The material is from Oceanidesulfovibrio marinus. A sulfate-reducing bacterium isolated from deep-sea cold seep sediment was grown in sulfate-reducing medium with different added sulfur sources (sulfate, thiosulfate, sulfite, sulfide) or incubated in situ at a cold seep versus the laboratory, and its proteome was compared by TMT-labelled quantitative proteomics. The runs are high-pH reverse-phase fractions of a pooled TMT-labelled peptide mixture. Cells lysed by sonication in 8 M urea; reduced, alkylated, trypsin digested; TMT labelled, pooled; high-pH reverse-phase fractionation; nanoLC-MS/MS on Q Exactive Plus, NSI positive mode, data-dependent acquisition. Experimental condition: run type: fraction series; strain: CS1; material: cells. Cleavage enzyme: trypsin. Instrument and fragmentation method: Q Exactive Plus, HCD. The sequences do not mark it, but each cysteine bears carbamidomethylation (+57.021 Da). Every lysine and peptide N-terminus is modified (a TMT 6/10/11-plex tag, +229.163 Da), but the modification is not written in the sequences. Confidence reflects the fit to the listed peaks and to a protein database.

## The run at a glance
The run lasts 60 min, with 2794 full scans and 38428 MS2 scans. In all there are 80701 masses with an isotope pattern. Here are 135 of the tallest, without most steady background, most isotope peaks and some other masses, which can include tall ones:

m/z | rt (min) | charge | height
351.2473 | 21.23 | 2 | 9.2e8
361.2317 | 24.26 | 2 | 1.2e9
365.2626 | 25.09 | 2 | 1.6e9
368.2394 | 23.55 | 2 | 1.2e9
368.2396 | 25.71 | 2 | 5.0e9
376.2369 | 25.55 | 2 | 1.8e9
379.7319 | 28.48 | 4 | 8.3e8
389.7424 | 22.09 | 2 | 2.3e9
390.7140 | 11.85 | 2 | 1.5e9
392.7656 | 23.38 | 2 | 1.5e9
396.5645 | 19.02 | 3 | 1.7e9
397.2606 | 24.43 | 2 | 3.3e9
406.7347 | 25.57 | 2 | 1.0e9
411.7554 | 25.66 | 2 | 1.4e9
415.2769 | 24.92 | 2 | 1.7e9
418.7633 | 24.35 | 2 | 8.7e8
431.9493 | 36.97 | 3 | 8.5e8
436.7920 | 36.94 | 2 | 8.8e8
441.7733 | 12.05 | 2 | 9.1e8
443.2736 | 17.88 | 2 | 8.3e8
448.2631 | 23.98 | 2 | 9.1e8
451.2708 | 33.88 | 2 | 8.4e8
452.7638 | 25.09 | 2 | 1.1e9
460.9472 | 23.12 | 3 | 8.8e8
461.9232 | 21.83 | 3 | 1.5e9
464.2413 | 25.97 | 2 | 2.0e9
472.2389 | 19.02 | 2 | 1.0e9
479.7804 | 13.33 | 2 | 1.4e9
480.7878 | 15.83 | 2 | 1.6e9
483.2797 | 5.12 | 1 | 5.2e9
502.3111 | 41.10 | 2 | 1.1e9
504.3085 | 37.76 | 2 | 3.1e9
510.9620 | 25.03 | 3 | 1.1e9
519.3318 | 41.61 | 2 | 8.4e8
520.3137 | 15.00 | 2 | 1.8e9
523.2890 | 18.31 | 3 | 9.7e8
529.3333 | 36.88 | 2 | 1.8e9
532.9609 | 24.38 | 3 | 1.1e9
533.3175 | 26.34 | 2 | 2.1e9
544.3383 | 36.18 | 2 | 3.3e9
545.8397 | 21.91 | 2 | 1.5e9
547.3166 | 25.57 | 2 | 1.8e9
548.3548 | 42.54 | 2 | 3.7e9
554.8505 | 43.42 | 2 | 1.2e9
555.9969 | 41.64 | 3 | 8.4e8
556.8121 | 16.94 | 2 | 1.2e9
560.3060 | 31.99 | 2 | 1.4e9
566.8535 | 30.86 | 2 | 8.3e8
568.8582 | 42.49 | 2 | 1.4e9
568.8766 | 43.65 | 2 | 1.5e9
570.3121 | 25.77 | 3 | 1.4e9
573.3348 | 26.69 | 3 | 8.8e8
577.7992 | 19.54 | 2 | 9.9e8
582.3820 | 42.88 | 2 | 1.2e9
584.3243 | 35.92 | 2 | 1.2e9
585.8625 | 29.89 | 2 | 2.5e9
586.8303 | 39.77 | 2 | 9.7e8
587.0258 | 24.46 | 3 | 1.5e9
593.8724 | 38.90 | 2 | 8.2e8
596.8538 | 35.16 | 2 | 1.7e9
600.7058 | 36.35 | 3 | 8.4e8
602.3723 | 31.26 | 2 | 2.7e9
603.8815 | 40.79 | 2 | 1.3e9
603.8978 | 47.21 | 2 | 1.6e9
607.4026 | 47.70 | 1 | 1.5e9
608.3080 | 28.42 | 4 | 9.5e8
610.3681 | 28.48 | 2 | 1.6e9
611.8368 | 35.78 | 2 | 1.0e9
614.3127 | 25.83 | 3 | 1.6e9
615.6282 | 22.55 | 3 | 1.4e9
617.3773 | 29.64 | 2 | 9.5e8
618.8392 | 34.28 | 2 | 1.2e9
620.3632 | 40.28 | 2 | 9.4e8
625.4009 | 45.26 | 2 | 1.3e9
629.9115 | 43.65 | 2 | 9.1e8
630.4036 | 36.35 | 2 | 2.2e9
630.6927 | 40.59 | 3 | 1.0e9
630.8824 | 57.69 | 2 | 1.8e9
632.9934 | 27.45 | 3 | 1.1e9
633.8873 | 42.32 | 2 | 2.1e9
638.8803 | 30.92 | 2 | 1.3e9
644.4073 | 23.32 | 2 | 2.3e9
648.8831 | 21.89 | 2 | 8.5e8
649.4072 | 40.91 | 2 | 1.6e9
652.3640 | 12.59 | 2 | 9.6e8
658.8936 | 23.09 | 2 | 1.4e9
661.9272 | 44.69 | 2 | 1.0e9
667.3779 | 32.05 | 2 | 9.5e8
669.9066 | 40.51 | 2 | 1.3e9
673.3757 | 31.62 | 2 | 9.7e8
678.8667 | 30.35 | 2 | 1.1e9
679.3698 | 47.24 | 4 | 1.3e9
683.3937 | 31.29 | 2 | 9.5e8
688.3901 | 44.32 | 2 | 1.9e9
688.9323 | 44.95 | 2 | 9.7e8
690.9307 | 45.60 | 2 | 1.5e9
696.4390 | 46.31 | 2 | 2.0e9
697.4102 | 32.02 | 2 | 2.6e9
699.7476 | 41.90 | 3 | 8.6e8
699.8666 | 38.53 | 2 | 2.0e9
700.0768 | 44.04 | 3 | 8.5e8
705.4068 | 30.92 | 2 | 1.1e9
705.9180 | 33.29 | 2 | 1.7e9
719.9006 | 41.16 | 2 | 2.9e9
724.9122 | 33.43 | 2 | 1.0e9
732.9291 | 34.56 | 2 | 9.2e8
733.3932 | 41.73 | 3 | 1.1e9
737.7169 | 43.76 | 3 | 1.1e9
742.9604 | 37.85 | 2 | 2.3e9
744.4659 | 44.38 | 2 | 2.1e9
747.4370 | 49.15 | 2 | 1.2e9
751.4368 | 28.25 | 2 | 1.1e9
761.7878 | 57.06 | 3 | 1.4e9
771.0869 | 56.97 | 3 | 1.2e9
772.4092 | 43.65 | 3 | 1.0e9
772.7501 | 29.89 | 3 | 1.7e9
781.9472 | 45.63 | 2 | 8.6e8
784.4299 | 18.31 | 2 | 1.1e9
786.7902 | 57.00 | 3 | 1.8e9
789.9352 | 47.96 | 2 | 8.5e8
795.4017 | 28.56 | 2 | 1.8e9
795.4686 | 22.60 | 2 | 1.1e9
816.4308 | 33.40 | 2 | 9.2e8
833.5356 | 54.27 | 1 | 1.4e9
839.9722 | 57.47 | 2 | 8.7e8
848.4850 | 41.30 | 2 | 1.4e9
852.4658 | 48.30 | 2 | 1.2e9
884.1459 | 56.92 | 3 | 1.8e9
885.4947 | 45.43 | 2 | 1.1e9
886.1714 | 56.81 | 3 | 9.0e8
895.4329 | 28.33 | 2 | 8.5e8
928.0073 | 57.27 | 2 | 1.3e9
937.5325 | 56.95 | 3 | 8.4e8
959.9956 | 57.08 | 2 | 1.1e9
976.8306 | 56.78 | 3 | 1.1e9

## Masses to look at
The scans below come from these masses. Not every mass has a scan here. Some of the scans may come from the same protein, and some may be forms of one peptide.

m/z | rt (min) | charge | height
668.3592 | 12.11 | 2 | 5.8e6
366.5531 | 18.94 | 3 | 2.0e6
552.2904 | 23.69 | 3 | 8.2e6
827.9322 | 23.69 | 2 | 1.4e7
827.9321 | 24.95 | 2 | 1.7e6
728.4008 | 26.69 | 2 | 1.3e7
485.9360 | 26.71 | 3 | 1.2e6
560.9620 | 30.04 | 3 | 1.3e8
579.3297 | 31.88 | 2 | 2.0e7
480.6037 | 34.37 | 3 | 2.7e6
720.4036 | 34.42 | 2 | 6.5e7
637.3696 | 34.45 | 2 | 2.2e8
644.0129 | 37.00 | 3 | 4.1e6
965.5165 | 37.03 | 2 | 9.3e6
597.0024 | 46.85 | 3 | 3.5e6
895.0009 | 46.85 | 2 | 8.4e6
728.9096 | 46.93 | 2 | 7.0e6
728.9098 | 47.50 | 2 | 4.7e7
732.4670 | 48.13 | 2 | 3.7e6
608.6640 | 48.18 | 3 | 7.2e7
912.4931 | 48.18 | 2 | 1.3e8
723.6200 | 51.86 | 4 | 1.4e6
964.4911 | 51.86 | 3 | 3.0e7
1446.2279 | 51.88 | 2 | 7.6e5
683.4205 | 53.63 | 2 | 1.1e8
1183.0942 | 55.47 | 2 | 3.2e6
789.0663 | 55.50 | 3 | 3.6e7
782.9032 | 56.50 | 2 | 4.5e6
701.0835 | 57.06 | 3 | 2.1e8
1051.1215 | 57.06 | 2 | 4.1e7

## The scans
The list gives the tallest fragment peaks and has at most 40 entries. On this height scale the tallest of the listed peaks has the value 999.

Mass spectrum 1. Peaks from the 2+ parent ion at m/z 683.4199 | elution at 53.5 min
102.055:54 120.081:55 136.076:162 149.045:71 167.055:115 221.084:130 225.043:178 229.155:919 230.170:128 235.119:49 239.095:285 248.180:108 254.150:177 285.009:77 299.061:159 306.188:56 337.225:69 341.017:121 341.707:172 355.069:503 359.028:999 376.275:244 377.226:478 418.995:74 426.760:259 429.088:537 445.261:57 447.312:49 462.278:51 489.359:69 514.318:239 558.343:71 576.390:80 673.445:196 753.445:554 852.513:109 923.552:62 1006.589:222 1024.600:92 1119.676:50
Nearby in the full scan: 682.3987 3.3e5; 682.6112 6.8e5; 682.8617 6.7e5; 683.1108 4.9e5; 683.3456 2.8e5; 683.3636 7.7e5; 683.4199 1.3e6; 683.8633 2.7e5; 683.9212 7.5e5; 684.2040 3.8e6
Assigned peaks: y2 229.16, b6 753.45, b3 514.32, b9-H2O 1006.59, intact tag 230.17, b7 852.51, b9 1024.60, b8 923.55, b10-H2O 1119.68
Candidate sequences:
1) ANVPAAVATIPL 95%
From: Tetratricopeptide repeat-containing protein (E8L03_15715, A0ABX6NJ99)

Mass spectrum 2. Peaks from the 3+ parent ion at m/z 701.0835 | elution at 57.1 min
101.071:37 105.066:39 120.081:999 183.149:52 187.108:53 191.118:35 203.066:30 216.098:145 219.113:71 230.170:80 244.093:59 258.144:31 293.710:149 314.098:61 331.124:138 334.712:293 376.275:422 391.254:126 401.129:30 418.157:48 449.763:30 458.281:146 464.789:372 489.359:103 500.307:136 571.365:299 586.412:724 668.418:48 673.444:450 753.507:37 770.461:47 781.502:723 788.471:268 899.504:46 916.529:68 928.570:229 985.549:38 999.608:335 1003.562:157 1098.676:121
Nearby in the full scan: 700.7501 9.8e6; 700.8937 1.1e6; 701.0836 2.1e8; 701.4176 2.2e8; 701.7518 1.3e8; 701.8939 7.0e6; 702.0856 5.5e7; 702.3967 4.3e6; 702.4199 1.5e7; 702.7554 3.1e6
Assigned peaks: immonium F 120.08, y3 586.41, b5 781.50, y4 673.44, y1 376.28, b7 999.61, b3 571.37, y5 788.47, b6 928.57, y7 1003.56, y3^2 293.71, b2 458.28, internal-SQ 216.10, internal-SQD 331.12, b8 1098.68, y2 489.36, intact tag 230.17, internal-FA 219.11, y6 916.53, internal-QD 244.09, internal-VS 187.11, b4 668.42, internal-SQDS 418.16, y5-H2O 770.46, y6-NH3 899.50, y7-H2O 985.55, a5 753.51, immonium Q 101.07, internal-FA-CO 191.12, internal-AVS 258.14, y6-H2O^2 449.76, internal-DS 203.07
Candidate sequences:
1) LDLPIFAVSQDSPIK 99%
From: Tetratricopeptide repeat-containing protein (E8L03_15715, A0ABX6NJ99)

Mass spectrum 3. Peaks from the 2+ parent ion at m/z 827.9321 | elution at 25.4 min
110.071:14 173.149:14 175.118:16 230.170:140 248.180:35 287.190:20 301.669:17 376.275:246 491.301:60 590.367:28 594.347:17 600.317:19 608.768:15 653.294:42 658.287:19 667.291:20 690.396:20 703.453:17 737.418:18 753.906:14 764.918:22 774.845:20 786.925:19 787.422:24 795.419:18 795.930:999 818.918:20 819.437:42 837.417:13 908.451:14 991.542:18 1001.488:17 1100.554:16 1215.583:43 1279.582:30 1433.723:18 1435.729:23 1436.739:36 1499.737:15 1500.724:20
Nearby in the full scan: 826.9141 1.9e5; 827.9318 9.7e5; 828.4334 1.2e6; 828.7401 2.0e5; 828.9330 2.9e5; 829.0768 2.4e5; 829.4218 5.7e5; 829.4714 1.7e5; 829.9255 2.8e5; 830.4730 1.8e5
Assigned peaks: precursor-CH4SO^2 795.93, y1 376.28, intact tag 230.17, y2 491.30, b9-CH4SO 1215.58, b9 1279.58, y3 590.37, b1 287.19, precursor-H2O^2 818.92, b4-CH4SO 600.32, y6 991.54, y4 703.45, b7-CH4SO 1001.49, b8-CH4SO 1100.55
Candidate sequences:
1) GM(ox)TECQLVDK 99%
From: Tetratricopeptide repeat-containing protein (E8L03_15715, A0ABX6NJ99)

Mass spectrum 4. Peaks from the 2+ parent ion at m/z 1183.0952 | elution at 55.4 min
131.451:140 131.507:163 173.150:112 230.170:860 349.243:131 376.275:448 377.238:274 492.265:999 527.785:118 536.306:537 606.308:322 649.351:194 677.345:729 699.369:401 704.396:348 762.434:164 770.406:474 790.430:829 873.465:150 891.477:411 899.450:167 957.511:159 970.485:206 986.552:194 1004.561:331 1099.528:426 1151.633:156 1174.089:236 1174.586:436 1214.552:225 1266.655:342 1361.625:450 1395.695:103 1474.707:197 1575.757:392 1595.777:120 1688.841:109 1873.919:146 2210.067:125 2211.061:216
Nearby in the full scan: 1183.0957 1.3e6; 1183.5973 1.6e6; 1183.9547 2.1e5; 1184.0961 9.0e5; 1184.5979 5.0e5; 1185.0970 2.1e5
Assigned peaks: b2 492.27, intact tag 230.17, b5 790.43, b4 677.35, y2 536.31, y4 770.41, y9 1361.63, y1 376.28, precursor-NH3^2 1174.59, y7 1099.53, b6 891.48, y3 699.37, y11 1575.76, b9 1266.66, b7 1004.56, b3 606.31, b1 377.24, precursor-H2O^2 1174.09, y8 1214.55, y6 970.49, y10 1474.71, a4 649.35, b7-H2O 986.55, y5 899.45, a5 762.43, b8 1151.63, b6-H2O 873.47, y14 1873.92, a1 349.24, b12 1595.78, y12 1688.84, b10 1395.70
Candidate sequences:
1) FDNAITIFDEAEAYCK 99%
From: Tetratricopeptide repeat-containing protein (E8L03_15715, A0ABX6NJ99)

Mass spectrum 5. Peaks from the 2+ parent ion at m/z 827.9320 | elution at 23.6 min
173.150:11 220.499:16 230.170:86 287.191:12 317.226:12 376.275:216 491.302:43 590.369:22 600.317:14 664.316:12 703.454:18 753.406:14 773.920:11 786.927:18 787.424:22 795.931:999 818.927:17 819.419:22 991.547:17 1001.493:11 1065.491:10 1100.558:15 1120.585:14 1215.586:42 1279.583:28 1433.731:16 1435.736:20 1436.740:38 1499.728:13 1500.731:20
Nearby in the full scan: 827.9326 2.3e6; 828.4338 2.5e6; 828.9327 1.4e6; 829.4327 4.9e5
The same precursor as scan 3, but 2 min earlier. Shared peaks include that scan's b1, b9, y1, y2, y3, y4 and y6.
Assigned peaks: precursor-CH4SO^2 795.93, y1 376.28, intact tag 230.17, y2 491.30, b9-CH4SO 1215.59, b9 1279.58, y3 590.37, precursor-NH3^2 819.42, y4 703.45, y6 991.55, precursor-H2O^2 818.93, b8-CH4SO 1100.56, b4-CH4SO 600.32, y7 1120.59, b1 287.19, b4 664.32, b7-CH4SO 1001.49, b7 1065.49
Candidate sequences:
1) GM(ox)TECQLVDK 99%
From: Tetratricopeptide repeat-containing protein (E8L03_15715, A0ABX6NJ99)

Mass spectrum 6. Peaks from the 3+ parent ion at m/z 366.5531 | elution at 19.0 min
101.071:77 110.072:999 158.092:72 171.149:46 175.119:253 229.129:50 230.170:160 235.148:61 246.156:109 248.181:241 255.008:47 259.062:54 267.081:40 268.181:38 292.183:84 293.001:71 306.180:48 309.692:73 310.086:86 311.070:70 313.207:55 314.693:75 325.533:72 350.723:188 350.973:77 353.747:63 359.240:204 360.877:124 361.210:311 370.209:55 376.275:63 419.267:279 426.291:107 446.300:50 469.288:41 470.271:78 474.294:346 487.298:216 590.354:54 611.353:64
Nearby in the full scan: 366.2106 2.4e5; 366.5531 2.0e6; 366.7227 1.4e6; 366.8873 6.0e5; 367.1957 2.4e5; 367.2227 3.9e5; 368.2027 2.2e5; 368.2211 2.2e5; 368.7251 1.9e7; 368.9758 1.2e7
Assigned peaks: immonium H 110.07, b2 474.29, b1 361.21, y1 175.12, y4 487.30, y3 359.24, intact tag 230.17, precursor-NH3^3 360.88, y2 246.16, y4-NH3 470.27, immonium Q 101.07, y1-NH3 158.09, b3 611.35, b4^2 370.21, y2-NH3 229.13, a2 446.30, b3^2 306.18, y4-H2O 469.29
Candidate sequences:
1) MLHQLAR 99%
From: Ligand-binding SRPBCC domain-containing protein (E8L03_16085, A0ABX6NL53)

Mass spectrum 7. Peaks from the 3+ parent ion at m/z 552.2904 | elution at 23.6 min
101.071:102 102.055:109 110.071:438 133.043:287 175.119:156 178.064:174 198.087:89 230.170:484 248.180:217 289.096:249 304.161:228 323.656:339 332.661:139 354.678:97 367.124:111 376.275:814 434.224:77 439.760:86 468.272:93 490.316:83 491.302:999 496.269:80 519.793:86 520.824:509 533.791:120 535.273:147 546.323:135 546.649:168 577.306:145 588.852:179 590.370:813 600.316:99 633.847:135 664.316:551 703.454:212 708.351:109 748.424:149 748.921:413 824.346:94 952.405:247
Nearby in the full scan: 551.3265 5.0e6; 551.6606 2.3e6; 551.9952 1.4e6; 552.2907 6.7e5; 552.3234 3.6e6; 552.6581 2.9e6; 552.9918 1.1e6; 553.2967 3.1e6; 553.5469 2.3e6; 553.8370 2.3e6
Same neutral mass as scan 5, at another charge and at about the same time. Shared peaks include scan 5's b4, y1, y2, y3 and y4.
Assigned peaks: y2 491.30, y1 376.28, y3 590.37, b4 664.32, intact tag 230.17, immonium C(cam) 133.04, internal-CQ 289.10, b6 952.41, y4 703.45, b3 535.27, immonium E 102.06, immonium Q 101.07, b4-CH4SO 600.32, b5 824.35, b2 434.22
Candidate sequences:
1) GM(ox)TECQLVDK 99%
From: Tetratricopeptide repeat-containing protein (E8L03_15715, A0ABX6NJ99)

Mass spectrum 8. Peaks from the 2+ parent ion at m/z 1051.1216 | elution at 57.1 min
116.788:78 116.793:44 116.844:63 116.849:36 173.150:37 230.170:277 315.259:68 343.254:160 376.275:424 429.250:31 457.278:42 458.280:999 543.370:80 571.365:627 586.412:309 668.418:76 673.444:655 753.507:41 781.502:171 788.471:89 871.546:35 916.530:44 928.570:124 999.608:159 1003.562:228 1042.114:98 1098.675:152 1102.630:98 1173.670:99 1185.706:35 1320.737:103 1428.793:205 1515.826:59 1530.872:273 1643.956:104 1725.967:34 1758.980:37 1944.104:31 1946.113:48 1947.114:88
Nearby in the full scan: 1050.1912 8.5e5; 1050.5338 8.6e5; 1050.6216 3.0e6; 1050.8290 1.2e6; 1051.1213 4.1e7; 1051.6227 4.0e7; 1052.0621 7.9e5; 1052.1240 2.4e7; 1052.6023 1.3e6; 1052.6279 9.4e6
Same neutral mass as scan 2, at another charge and at about the same time. The peaks in common include that scan's b7, b8, y1, y3, y4, y5, y6 and y7.
Assigned peaks: b2 458.28, y4 673.44, b3 571.37, y1 376.28, y3 586.41, intact tag 230.17, y12 1530.87, y7 1003.56, b11 1428.79, b5 781.50, b1 343.25, b7 999.61, b8 1098.68, b6 928.57, y13 1643.96, y10 1320.74, y9 1173.67, y8 1102.63, precursor-H2O^2 1042.11, y5 788.47, a3 543.37, b4 668.42, a1 315.26, b12 1515.83, y6 916.53, a5 753.51, y14 1758.98, b9 1185.71, b14 1725.97, internal-PIFA 429.25
Candidate sequences:
1) LDLPIFAVSQDSPIK 99%
From: Tetratricopeptide repeat-containing protein (E8L03_15715, A0ABX6NJ99)

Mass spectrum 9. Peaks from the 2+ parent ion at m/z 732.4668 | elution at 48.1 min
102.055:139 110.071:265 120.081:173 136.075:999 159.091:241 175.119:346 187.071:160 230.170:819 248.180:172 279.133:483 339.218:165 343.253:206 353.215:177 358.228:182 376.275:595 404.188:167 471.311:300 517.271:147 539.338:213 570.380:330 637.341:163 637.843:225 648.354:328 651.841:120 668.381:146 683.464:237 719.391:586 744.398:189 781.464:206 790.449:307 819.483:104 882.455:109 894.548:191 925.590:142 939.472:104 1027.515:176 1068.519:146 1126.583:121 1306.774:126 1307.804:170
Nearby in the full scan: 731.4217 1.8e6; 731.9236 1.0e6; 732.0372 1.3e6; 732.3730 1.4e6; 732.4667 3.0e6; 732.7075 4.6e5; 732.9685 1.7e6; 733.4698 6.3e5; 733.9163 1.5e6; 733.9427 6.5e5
Assigned peaks: immonium Y 136.08, intact tag 230.17, y1 376.28, b4 570.38, b3 471.31, b5 683.46, y2 539.34, y4 781.46, y5 894.55, b2 358.23, y3 668.38, b7 925.59, immonium E 102.06
Candidate sequences:
1) GALVIIEYK 99%
From: Class I SAM-dependent methyltransferase (E8L03_17635, A0ABX6NJ73)

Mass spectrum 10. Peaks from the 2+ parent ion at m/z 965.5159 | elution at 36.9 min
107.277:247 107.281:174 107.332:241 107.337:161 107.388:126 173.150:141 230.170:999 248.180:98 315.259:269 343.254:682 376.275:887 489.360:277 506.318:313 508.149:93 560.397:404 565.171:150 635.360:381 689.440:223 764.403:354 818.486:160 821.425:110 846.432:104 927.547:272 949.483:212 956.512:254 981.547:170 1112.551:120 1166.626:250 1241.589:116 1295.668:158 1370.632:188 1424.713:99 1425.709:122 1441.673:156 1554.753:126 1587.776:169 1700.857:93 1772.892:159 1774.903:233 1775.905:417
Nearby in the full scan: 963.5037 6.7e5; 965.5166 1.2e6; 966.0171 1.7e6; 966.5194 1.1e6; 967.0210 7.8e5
Assigned peaks: intact tag 230.17, y1 376.28, b1 343.25, y3 560.40, b3 635.36, b4 764.40, b2 506.32, y2 489.36, a1 315.26, precursor-H2O^2 956.51, y8 1166.63, y4 689.44, b6 949.48, b9 1370.63, y6 981.55, y11 1587.78, y5 818.49, y9 1295.67, b10 1441.67, b11 1554.75, y10 13C 1425.71, b7 1112.55, b8 1241.59, b5 821.43, y10 1424.71
Candidate sequences:
1) LYEEGQYEEALK 99%
From: Tetratricopeptide repeat-containing protein (E8L03_15715, A0ABX6NJ99)

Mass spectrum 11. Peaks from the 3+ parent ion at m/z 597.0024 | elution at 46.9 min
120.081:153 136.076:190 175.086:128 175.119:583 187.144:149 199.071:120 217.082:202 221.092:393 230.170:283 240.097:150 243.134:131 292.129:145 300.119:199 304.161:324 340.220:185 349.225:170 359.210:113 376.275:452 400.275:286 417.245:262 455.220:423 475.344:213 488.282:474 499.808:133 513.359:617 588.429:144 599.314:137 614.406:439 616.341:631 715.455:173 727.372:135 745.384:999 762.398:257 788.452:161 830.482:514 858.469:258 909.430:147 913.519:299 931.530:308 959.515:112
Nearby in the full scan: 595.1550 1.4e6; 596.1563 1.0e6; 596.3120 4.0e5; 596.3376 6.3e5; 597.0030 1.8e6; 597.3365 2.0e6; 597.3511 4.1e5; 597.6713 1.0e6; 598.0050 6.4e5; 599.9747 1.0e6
Assigned peaks: y6 745.38, y5 616.34, b3 513.36, y1 175.12, b6 830.48, y4 488.28, b4 614.41, y2 304.16, b7 931.53, b7-H2O 913.52, b2 400.28, intact tag 230.17, y3 417.25, y7 858.47, internal-TD 217.08, b5 715.46, y5-NH3 599.31, y6-H2O 727.37, internal-LE 243.13, internal-TD-H2O 199.07, y8 959.52
Candidate sequences:
1) GLLTTDTLEQAIER 99%
From: 6,7-dimethyl-8-ribityllumazine synthase (ribH, A0ABX6NGA3)

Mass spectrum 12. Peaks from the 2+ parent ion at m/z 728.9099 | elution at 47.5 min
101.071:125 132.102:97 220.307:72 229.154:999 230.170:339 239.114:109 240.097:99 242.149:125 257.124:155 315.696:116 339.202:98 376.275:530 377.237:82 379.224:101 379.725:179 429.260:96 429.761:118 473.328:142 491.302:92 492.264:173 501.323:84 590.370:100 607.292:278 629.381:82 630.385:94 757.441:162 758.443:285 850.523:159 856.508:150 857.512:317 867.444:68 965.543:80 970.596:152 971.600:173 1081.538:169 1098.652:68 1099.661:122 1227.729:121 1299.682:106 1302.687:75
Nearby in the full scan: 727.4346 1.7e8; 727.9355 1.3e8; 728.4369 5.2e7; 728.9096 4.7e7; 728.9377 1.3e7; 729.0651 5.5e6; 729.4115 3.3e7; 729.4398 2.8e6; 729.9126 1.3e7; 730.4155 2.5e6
Assigned peaks: y1 376.28, intact tag 230.17, b3 607.29, b2 492.26, b7 1081.54, y5 850.52, y3 590.37, y2 491.30, b1 377.24, y6 965.54, b5 867.44
Candidate sequences:
1) FN(deam)DFIVDK 99%
From: 6,7-dimethyl-8-ribityllumazine synthase (ribH, A0ABX6NGA3)

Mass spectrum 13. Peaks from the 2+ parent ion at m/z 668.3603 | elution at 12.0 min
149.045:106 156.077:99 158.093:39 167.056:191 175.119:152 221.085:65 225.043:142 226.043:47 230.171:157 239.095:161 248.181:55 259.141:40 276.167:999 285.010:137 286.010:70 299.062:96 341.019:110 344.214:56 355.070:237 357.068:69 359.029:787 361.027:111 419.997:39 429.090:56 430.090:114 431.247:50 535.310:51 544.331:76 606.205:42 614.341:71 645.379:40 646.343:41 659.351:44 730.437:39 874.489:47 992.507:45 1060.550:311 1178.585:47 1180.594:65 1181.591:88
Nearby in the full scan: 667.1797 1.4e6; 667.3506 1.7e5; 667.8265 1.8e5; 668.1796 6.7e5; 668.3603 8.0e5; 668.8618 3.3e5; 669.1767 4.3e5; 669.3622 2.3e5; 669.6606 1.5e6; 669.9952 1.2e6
Assigned peaks: y2 276.17, b8 1060.55, intact tag 230.17, y1 175.12, b3 544.33, b1 344.21, b2 431.25, b6 874.49, y9 992.51, precursor-H2O^2 659.35, b4 645.38, y2-NH3 259.14, y1-NH3 158.09
Candidate sequences:
1) NSLTTQADTR 99%
From: Tetratricopeptide repeat-containing protein (E8L03_15715, A0ABX6NJ99)

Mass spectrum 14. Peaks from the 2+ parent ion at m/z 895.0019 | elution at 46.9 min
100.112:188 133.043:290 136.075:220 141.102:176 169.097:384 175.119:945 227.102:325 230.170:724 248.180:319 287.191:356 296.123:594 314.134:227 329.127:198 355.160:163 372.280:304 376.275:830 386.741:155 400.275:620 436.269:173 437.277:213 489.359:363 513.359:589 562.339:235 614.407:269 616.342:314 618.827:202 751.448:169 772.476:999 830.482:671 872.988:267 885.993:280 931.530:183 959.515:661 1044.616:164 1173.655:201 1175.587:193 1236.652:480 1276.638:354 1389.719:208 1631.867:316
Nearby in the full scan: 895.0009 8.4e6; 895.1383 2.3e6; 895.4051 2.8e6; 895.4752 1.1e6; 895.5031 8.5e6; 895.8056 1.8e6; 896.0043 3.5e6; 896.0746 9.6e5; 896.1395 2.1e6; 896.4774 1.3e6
The same neutral mass as scan 11, in a different charge state and at about the same time. The peaks in common include that scan's b2, b3, b4, b6, b7, y1, y5 and y8.
Assigned peaks: y1 175.12, intact tag 230.17, b6 830.48, y8 959.52, b2 400.28, b3 513.36, b1 287.19, y11 1276.64, y5 616.34, a2 372.28, precursor-H2O^2 885.99, b4 614.41, y12 1389.72, b9 1173.66, y10 1175.59, b7 931.53, b8 1044.62
Candidate sequences:
1) GLLTTDTLEQAIER 99%
From: 6,7-dimethyl-8-ribityllumazine synthase (ribH, A0ABX6NGA3)

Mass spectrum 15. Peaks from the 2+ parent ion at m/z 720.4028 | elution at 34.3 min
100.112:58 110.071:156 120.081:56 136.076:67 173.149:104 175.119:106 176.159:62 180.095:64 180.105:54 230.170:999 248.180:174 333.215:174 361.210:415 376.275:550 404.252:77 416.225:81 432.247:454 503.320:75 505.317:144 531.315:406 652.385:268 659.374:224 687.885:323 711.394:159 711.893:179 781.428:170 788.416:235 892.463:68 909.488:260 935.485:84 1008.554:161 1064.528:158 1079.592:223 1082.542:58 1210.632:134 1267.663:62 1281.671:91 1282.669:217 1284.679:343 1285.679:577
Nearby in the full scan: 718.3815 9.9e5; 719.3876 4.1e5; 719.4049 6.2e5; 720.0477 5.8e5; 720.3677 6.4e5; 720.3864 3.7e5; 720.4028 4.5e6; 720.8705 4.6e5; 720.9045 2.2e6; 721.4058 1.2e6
Assigned peaks: intact tag 230.17, y1 376.28, b2 432.25, b1 361.21, b3 531.32, y3 652.39, y5 909.49, b5 788.42, b4 659.37, y7 1079.59, precursor-NH3^2 711.89, a1 333.22, y4 781.43, y6 1008.55, precursor-H2O^2 711.39, b7 1064.53, y2 505.32, b6 935.49, a2 404.25, a3 503.32, y5-NH3 892.46, immonium F 120.08
Candidate sequences:
1) MAVQEFEK 99%
From: Tetratricopeptide repeat-containing protein (E8L03_15715, A0ABX6NJ99)

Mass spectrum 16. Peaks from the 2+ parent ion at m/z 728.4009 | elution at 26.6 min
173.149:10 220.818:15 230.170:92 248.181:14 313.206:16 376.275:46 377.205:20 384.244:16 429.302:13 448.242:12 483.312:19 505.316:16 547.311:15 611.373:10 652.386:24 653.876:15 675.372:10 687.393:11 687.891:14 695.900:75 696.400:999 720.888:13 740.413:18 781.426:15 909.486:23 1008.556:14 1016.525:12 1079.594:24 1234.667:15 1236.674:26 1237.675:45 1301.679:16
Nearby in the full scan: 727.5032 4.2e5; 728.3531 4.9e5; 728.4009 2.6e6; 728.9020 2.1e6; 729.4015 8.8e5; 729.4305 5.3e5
Relative to scan 15, this peptide measures about 16.00 Da heavier. Recurring here: scan 15's y1, y2, y3, y4, y5, y6 and y7. Shifted by that mass: scan 15's b1 to 377.21, b2 to 448.24, b3 to 547.31, b4 to 675.37.
Assigned peaks: precursor-CH4SO^2 696.40, intact tag 230.17, y1 376.28, y3 652.39, y7 1079.59, y5 909.49, b1 377.21, b3-CH4SO 483.31, b5-CH4SO 740.41, y2 505.32, b2-CH4SO 384.24, y4 781.43, b3 547.31, y6 1008.56, b7-CH4SO 1016.53, b2 448.24, b4-CH4SO 611.37, b4 675.37
Candidate sequences:
1) M(ox)AVQEFEK 90%
From: Tetratricopeptide repeat-containing protein (E8L03_15715, A0ABX6NJ99)

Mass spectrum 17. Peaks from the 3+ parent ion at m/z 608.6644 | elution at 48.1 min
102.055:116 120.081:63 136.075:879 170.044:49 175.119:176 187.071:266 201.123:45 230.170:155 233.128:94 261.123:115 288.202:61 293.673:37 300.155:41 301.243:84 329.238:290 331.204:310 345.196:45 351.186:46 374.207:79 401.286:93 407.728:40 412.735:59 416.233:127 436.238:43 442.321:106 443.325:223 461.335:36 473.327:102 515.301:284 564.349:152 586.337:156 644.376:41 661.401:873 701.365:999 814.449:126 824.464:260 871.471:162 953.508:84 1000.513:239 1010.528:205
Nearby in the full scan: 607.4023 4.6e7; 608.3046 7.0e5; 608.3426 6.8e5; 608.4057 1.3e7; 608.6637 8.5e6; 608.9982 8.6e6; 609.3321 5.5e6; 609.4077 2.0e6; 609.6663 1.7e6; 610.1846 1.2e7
Assigned peaks: b5 701.37, immonium Y 136.08, y5 661.40, y5^2 331.20, b3 515.30, internal-AD 187.07, y6 824.46, b8 1000.51, y8 1010.53, y1 175.12, b7 871.47, b4 586.34, intact tag 230.17, y4 564.35, b2 416.23, b6 814.45, immonium E 102.06, internal-YP 261.12, internal-YP-CO 233.13, y3 401.29, y7 953.51, internal-PYL 374.21, y2 288.20, y6^2 412.74, b1 345.20, y5-NH3 644.38, internal-ADL 300.16
Candidate sequences:
1) DAVADLGEYPYLIR 99%
From: Class I SAM-dependent methyltransferase (E8L03_17635, A0ABX6NJ73)

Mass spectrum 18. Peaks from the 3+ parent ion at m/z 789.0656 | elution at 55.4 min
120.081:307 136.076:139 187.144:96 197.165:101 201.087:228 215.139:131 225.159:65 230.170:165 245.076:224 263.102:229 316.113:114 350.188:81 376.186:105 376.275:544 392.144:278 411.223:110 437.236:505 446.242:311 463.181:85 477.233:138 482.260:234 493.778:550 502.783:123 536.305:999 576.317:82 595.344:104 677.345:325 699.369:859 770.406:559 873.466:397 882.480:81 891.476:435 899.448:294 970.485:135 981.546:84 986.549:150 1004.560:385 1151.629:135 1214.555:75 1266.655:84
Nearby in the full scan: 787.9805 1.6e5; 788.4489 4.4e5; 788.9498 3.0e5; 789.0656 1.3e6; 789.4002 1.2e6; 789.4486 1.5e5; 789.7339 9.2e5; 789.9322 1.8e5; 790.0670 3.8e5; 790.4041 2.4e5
The same neutral mass as scan 4, at another charge and at about the same time. Shared peaks include scan 4's b9, y1, y2, y3, y4, y5, y6 and y8.
Assigned peaks: y2 536.31, y3 699.37, y4 770.41, y1 376.28, b6 891.48, b6-H2O 873.47, b7 1004.56, b4 677.35, immonium F 120.08, y5 899.45, internal-FDE 392.14, internal-FD 263.10, internal-EA 201.09, internal-DE 245.08, intact tag 230.17, b7-H2O 986.55, immonium Y 136.08, y6-NH3^2 477.23, y6 970.49, b8 1151.63, internal-IT 215.14, internal-DEA 316.11, internal-IFD 376.19, internal-IT-CO 187.14, internal-FDEA 463.18, b9 1266.66, y3^2 350.19, y8 1214.56
Candidate sequences:
1) FDNAITIFDEAEAYCK 99%
From: Tetratricopeptide repeat-containing protein (E8L03_15715, A0ABX6NJ99)

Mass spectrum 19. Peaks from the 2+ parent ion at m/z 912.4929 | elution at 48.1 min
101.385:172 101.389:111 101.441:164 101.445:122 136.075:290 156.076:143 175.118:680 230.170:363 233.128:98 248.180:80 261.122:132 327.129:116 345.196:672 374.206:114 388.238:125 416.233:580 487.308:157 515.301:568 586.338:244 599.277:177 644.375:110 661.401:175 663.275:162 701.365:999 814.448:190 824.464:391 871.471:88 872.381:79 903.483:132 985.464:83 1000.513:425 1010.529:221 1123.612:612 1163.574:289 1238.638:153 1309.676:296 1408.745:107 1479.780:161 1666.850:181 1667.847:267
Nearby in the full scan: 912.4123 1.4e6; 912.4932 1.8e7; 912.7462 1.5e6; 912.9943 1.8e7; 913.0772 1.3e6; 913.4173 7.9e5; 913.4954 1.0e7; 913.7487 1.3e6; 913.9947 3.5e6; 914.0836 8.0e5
Same neutral mass as scan 17, at another charge and at about the same time. The peaks in common include scan 17's b5, b6, b7, b8, y1, y5, y6 and y8.
Assigned peaks: b5 701.37, y1 175.12, b1 345.20, y9 1123.61, b2 416.23, b3 515.30, b8 1000.51, y6 824.46, intact tag 230.17, y11 1309.68, immonium Y 136.08, b9 1163.57, b4 586.34, y8 1010.53, b6 814.45, y5 661.40, y13 1479.78, a3 487.31, y10 1238.64, precursor-H2O^2 903.48, internal-YP 261.12, a2 388.24, internal-PYL 374.21, y5-NH3 644.38, y12 1408.75, internal-YP-CO 233.13, b7 871.47
Candidate sequences:
1) DAVADLGEYPYLIR 99%
From: Class I SAM-dependent methyltransferase (E8L03_17635, A0ABX6NJ73)

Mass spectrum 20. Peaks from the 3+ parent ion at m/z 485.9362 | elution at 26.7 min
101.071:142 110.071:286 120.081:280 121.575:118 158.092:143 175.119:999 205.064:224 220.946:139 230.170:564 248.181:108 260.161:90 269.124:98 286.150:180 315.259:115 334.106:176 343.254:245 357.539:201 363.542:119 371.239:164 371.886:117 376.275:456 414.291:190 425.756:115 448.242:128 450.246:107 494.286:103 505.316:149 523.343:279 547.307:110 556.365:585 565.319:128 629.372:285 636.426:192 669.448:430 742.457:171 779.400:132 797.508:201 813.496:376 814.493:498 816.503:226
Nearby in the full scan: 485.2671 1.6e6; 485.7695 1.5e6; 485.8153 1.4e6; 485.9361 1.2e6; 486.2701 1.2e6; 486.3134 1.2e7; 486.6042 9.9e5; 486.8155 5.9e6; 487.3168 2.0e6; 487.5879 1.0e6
The same neutral mass as scan 16, in a different charge state and at about the same time. Recurring here: scan 16's b2, b3, y1 and y2.
Assigned peaks: intact tag 230.17, y1 376.28, immonium F 120.08, y2 505.32, immonium Q 101.07, b2 448.24, b3 547.31
Candidate sequences:
1) M(ox)AVQEFEK 90%
From: Tetratricopeptide repeat-containing protein (E8L03_15715, A0ABX6NJ99)

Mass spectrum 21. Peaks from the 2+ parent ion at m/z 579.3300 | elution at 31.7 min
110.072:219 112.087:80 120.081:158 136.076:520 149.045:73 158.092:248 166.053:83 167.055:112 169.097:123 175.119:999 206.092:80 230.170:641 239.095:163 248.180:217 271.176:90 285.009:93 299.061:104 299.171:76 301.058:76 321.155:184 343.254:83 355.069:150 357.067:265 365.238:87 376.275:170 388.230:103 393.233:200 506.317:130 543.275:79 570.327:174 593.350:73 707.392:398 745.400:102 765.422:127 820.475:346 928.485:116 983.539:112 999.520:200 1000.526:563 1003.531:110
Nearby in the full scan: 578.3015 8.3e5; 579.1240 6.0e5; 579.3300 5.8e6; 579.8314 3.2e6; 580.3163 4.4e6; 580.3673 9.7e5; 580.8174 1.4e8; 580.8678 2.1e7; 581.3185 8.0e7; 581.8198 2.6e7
Assigned peaks: y1 175.12, intact tag 230.17, immonium Y 136.08, b4 707.39, b5 820.48, y1-NH3 158.09, b1 393.23, y2-NH3 321.16, precursor-H2O^2 570.33, b2 506.32, y6 765.42, b6 983.54, a1 365.24, immonium R-NH3 112.09, b3 593.35
Candidate sequences:
1) YLSNLYR 99%
From: UspA domain-containing protein (E8L03_05915, A0ABX6ND23)

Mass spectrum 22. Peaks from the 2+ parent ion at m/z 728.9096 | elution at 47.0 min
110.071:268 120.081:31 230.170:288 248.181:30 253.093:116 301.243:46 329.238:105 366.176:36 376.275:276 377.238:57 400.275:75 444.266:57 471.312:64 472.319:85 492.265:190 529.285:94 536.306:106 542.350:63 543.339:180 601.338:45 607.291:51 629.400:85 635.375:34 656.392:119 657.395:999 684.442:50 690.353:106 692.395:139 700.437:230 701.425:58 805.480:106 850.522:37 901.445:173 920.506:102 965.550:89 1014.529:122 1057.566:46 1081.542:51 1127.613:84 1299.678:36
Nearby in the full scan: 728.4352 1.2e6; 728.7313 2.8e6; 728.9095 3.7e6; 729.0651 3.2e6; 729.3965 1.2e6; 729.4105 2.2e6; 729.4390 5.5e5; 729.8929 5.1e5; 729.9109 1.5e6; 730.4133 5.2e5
The same precursor as scan 12. The peaks in common include scan 12's b1, b2, b3, b7, y1, y5 and y6.
Assigned peaks: intact tag 230.17, y1 376.28, b2 492.27, y6 965.55, b1 377.24, b3 607.29, b7 1081.54, y5 850.52, immonium F 120.08
Candidate sequences:
1) FN(deam)DFIVDK 98%
From: 6,7-dimethyl-8-ribityllumazine synthase (ribH, A0ABX6NGA3)

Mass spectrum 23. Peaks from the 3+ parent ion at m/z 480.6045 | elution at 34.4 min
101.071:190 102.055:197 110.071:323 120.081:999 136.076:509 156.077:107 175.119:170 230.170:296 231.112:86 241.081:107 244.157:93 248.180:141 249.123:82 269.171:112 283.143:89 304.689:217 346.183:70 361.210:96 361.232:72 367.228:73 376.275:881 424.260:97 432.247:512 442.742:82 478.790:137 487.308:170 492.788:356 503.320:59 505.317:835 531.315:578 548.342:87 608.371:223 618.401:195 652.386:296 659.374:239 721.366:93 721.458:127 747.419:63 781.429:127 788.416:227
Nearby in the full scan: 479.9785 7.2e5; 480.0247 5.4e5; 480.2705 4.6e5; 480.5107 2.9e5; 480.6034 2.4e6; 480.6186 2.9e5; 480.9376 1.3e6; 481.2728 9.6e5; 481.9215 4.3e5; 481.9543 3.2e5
The same neutral mass as scan 15, at another charge and at about the same time. Recurring here: scan 15's b2, b3, b4, b5, y1, y2, y3 and y4.
Assigned peaks: immonium F 120.08, y1 376.28, y2 505.32, b3 531.32, b2 432.25, y3 652.39, intact tag 230.17, b4 659.37, b5 788.42, immonium E 102.06, immonium Q 101.07, y2-H2O 487.31, y4 781.43, b1 361.21, y2-H2O^2 244.16, a3 503.32
Candidate sequences:
1) MAVQEFEK 99%
From: Tetratricopeptide repeat-containing protein (E8L03_15715, A0ABX6NJ99)

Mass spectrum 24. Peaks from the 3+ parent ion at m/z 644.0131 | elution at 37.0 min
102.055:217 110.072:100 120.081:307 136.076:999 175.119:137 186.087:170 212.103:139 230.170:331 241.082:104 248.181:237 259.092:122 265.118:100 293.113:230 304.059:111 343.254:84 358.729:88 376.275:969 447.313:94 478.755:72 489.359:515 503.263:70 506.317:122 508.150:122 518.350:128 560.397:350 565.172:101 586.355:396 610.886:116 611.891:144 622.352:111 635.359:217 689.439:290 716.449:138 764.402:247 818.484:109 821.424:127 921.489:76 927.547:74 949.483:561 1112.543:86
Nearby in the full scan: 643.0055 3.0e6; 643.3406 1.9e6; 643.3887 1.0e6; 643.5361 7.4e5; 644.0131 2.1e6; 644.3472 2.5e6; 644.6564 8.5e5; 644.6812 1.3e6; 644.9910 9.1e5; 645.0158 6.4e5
The same neutral mass as scan 10, in a different charge state and at about the same time. Shared peaks include scan 10's b5, b6, b7, y1, y2, y3, y4 and y5.
Assigned peaks: immonium Y 136.08, y1 376.28, b6 949.48, y2 489.36, y3 560.40, intact tag 230.17, y4 689.44, b4 764.40, internal-YE 293.11, b3 635.36, immonium E 102.06, internal-GQ 186.09, b5 821.42, internal-EE 259.09, b2 506.32, y5 818.48, internal-EE-H2O 241.08, internal-YE-CO 265.12, b7 1112.54, b1 343.25, a6 921.49
Candidate sequences:
1) LYEEGQYEEALK 99%
From: Tetratricopeptide repeat-containing protein (E8L03_15715, A0ABX6NJ99)

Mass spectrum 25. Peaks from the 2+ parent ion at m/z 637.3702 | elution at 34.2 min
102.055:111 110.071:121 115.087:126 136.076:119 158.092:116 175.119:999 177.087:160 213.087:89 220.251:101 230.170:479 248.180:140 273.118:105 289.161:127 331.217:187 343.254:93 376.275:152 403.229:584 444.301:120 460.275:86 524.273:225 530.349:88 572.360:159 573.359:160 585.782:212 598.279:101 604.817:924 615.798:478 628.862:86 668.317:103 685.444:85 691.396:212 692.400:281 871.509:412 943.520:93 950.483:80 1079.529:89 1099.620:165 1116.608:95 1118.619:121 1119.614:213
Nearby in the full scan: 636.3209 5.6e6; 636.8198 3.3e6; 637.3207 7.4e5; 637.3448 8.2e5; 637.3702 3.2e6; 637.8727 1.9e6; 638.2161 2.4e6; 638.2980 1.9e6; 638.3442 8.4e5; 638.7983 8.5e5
Assigned peaks: y1 175.12, y3 403.23, intact tag 230.17, b6 871.51, b1 331.22, b8 1099.62, b3 572.36, b2 444.30, y1-NH3 158.09, y2-NH3 273.12, y8 943.52, precursor-NH3^2 628.86, b4 685.44
Candidate sequences:
1) TIQLADIDR 99%
From: Tetratricopeptide repeat-containing protein (E8L03_15715, A0ABX6NJ99)

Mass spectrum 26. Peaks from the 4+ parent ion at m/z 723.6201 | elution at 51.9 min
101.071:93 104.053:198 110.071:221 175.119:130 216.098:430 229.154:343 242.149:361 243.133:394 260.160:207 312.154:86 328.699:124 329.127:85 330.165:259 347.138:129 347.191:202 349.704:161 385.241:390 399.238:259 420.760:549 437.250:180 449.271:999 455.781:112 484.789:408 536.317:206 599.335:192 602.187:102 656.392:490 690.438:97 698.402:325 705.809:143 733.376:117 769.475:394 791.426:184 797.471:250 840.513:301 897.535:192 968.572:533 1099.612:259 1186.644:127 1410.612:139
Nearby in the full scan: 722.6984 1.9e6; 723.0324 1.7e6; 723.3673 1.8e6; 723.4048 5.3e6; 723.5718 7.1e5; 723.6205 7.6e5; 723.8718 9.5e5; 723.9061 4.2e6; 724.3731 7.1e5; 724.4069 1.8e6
Assigned peaks: a6 769.48, b5 698.40, b6 797.47, y4 536.32, b4 599.34, y3 437.25, y11^2 705.81, y11 1410.61, y1 175.12, immonium Q 101.07
Candidate sequences:
1) SPQGVVLSEIEIPDCNDCIVYVR 90%
From: Tetratricopeptide repeat-containing protein (E8L03_15715, A0ABX6NJ99)

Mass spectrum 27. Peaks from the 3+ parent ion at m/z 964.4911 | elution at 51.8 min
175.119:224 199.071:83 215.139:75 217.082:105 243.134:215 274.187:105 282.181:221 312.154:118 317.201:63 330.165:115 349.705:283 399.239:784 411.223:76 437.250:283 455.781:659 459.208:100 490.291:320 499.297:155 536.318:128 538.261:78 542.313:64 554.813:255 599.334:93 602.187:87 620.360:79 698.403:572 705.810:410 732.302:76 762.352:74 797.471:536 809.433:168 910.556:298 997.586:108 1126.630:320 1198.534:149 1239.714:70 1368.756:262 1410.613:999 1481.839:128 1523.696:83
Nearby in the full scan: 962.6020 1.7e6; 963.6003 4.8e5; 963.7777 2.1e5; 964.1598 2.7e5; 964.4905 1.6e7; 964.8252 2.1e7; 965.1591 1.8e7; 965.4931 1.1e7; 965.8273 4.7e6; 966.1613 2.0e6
Same neutral mass as scan 26, in a different charge state and at about the same time. Shared peaks include that scan's b4, b5, b6, y1, y3, y4, y11 and y11^2.
Assigned peaks: y11 1410.61, b5 698.40, b6 797.47, y11^2 705.81, b9 1126.63, b7 910.56, y3 437.25, b11 1368.76, y1 175.12, internal-EI 243.13, y6 809.43, y9 1198.53, y4 536.32, b12 1481.84, internal-LSE-H2O 312.15, internal-LSE 330.17, b8 997.59, internal-SE 217.08, y2 274.19, internal-SEIE 459.21, b4 599.33, internal-PDCND 602.19, internal-SE-H2O 199.07, y12 1523.70, internal-EI-CO 215.14, y12^2 762.35, b10 1239.71, b3 542.31, b1 317.20
Candidate sequences:
1) SPQGVVLSEIEIPDCNDCIVYVR 99%
From: Tetratricopeptide repeat-containing protein (E8L03_15715, A0ABX6NJ99)

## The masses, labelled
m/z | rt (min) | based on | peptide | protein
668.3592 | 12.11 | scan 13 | NSLTTQADTR | Tetratricopeptide repeat-containing protein (A0ABX6NJ99)
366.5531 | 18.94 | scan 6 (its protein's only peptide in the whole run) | MLHQLAR | Ligand-binding SRPBCC domain-containing protein (A0ABX6NL53) (rests on one peptide)
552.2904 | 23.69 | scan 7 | GM(ox)TECQLVDK | Tetratricopeptide repeat-containing protein (A0ABX6NJ99)
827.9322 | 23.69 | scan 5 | GM(ox)TECQLVDK | Tetratricopeptide repeat-containing protein (A0ABX6NJ99)
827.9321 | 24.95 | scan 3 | GM(ox)TECQLVDK | Tetratricopeptide repeat-containing protein (A0ABX6NJ99)
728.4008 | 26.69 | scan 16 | M(ox)AVQEFEK | Tetratricopeptide repeat-containing protein (A0ABX6NJ99)
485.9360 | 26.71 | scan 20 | M(ox)AVQEFEK | Tetratricopeptide repeat-containing protein (A0ABX6NJ99)
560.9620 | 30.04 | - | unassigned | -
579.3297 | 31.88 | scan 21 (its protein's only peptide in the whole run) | YLSNLYR | UspA domain-containing protein (A0ABX6ND23) (rests on one peptide)
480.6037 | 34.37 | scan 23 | MAVQEFEK | Tetratricopeptide repeat-containing protein (A0ABX6NJ99)
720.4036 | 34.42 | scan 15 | MAVQEFEK | Tetratricopeptide repeat-containing protein (A0ABX6NJ99)
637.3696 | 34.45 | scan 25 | TIQLADIDR | Tetratricopeptide repeat-containing protein (A0ABX6NJ99)
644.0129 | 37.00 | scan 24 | LYEEGQYEEALK | Tetratricopeptide repeat-containing protein (A0ABX6NJ99)
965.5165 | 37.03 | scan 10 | LYEEGQYEEALK | Tetratricopeptide repeat-containing protein (A0ABX6NJ99)
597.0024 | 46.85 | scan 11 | GLLTTDTLEQAIER | ribH
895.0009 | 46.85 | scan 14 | GLLTTDTLEQAIER | ribH
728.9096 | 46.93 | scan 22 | FN(deam)DFIVDK | ribH
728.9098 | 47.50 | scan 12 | FN(deam)DFIVDK | ribH
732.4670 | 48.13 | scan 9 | GALVIIEYK | Class I SAM-dependent methyltransferase (A0ABX6NJ73)
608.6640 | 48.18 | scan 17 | DAVADLGEYPYLIR | Class I SAM-dependent methyltransferase (A0ABX6NJ73)
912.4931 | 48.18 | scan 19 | DAVADLGEYPYLIR | Class I SAM-dependent methyltransferase (A0ABX6NJ73)
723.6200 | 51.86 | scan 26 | SPQGVVLSEIEIPDCNDCIVYVR | Tetratricopeptide repeat-containing protein (A0ABX6NJ99)
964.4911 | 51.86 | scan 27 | SPQGVVLSEIEIPDCNDCIVYVR | Tetratricopeptide repeat-containing protein (A0ABX6NJ99)
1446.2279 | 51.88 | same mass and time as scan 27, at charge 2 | SPQGVVLSEIEIPDCNDCIVYVR | Tetratricopeptide repeat-containing protein (A0ABX6NJ99)
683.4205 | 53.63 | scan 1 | ANVPAAVATIPL | Tetratricopeptide repeat-containing protein (A0ABX6NJ99)
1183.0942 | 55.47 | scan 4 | FDNAITIFDEAEAYCK | Tetratricopeptide repeat-containing protein (A0ABX6NJ99)
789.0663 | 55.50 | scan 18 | FDNAITIFDEAEAYCK | Tetratricopeptide repeat-containing protein (A0ABX6NJ99)
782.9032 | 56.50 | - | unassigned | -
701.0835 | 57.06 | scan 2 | LDLPIFAVSQDSPIK | Tetratricopeptide repeat-containing protein (A0ABX6NJ99)
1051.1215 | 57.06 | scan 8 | LDLPIFAVSQDSPIK | Tetratricopeptide repeat-containing protein (A0ABX6NJ99)

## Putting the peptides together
- Scans 1, 2, 3, 4, 5, 7, 8, 10, 13, 15, 16, 18, 20, 23, 24, 25, 26 and 27: 9 peptides of Tetratricopeptide repeat-containing protein (E8L03_15715, A0ABX6NJ99). These scans cover residues 33-44, 76-91, 158-165, 272-281, 319-333, 363-371, 418-427, 453-475 and 479-490 of its 490 residues.
- Scans 9, 17 and 19: 2 peptides of Class I SAM-dependent methyltransferase (E8L03_17635, A0ABX6NJ73). These scans cover residues 132-140 and 172-185 of its 189 residues.
- Scans 11, 12, 14 and 22: 2 peptides of 6,7-dimethyl-8-ribityllumazine synthase (ribH, A0ABX6NGA3). These scans cover residues 25-32 and 117-130 of its 156 residues.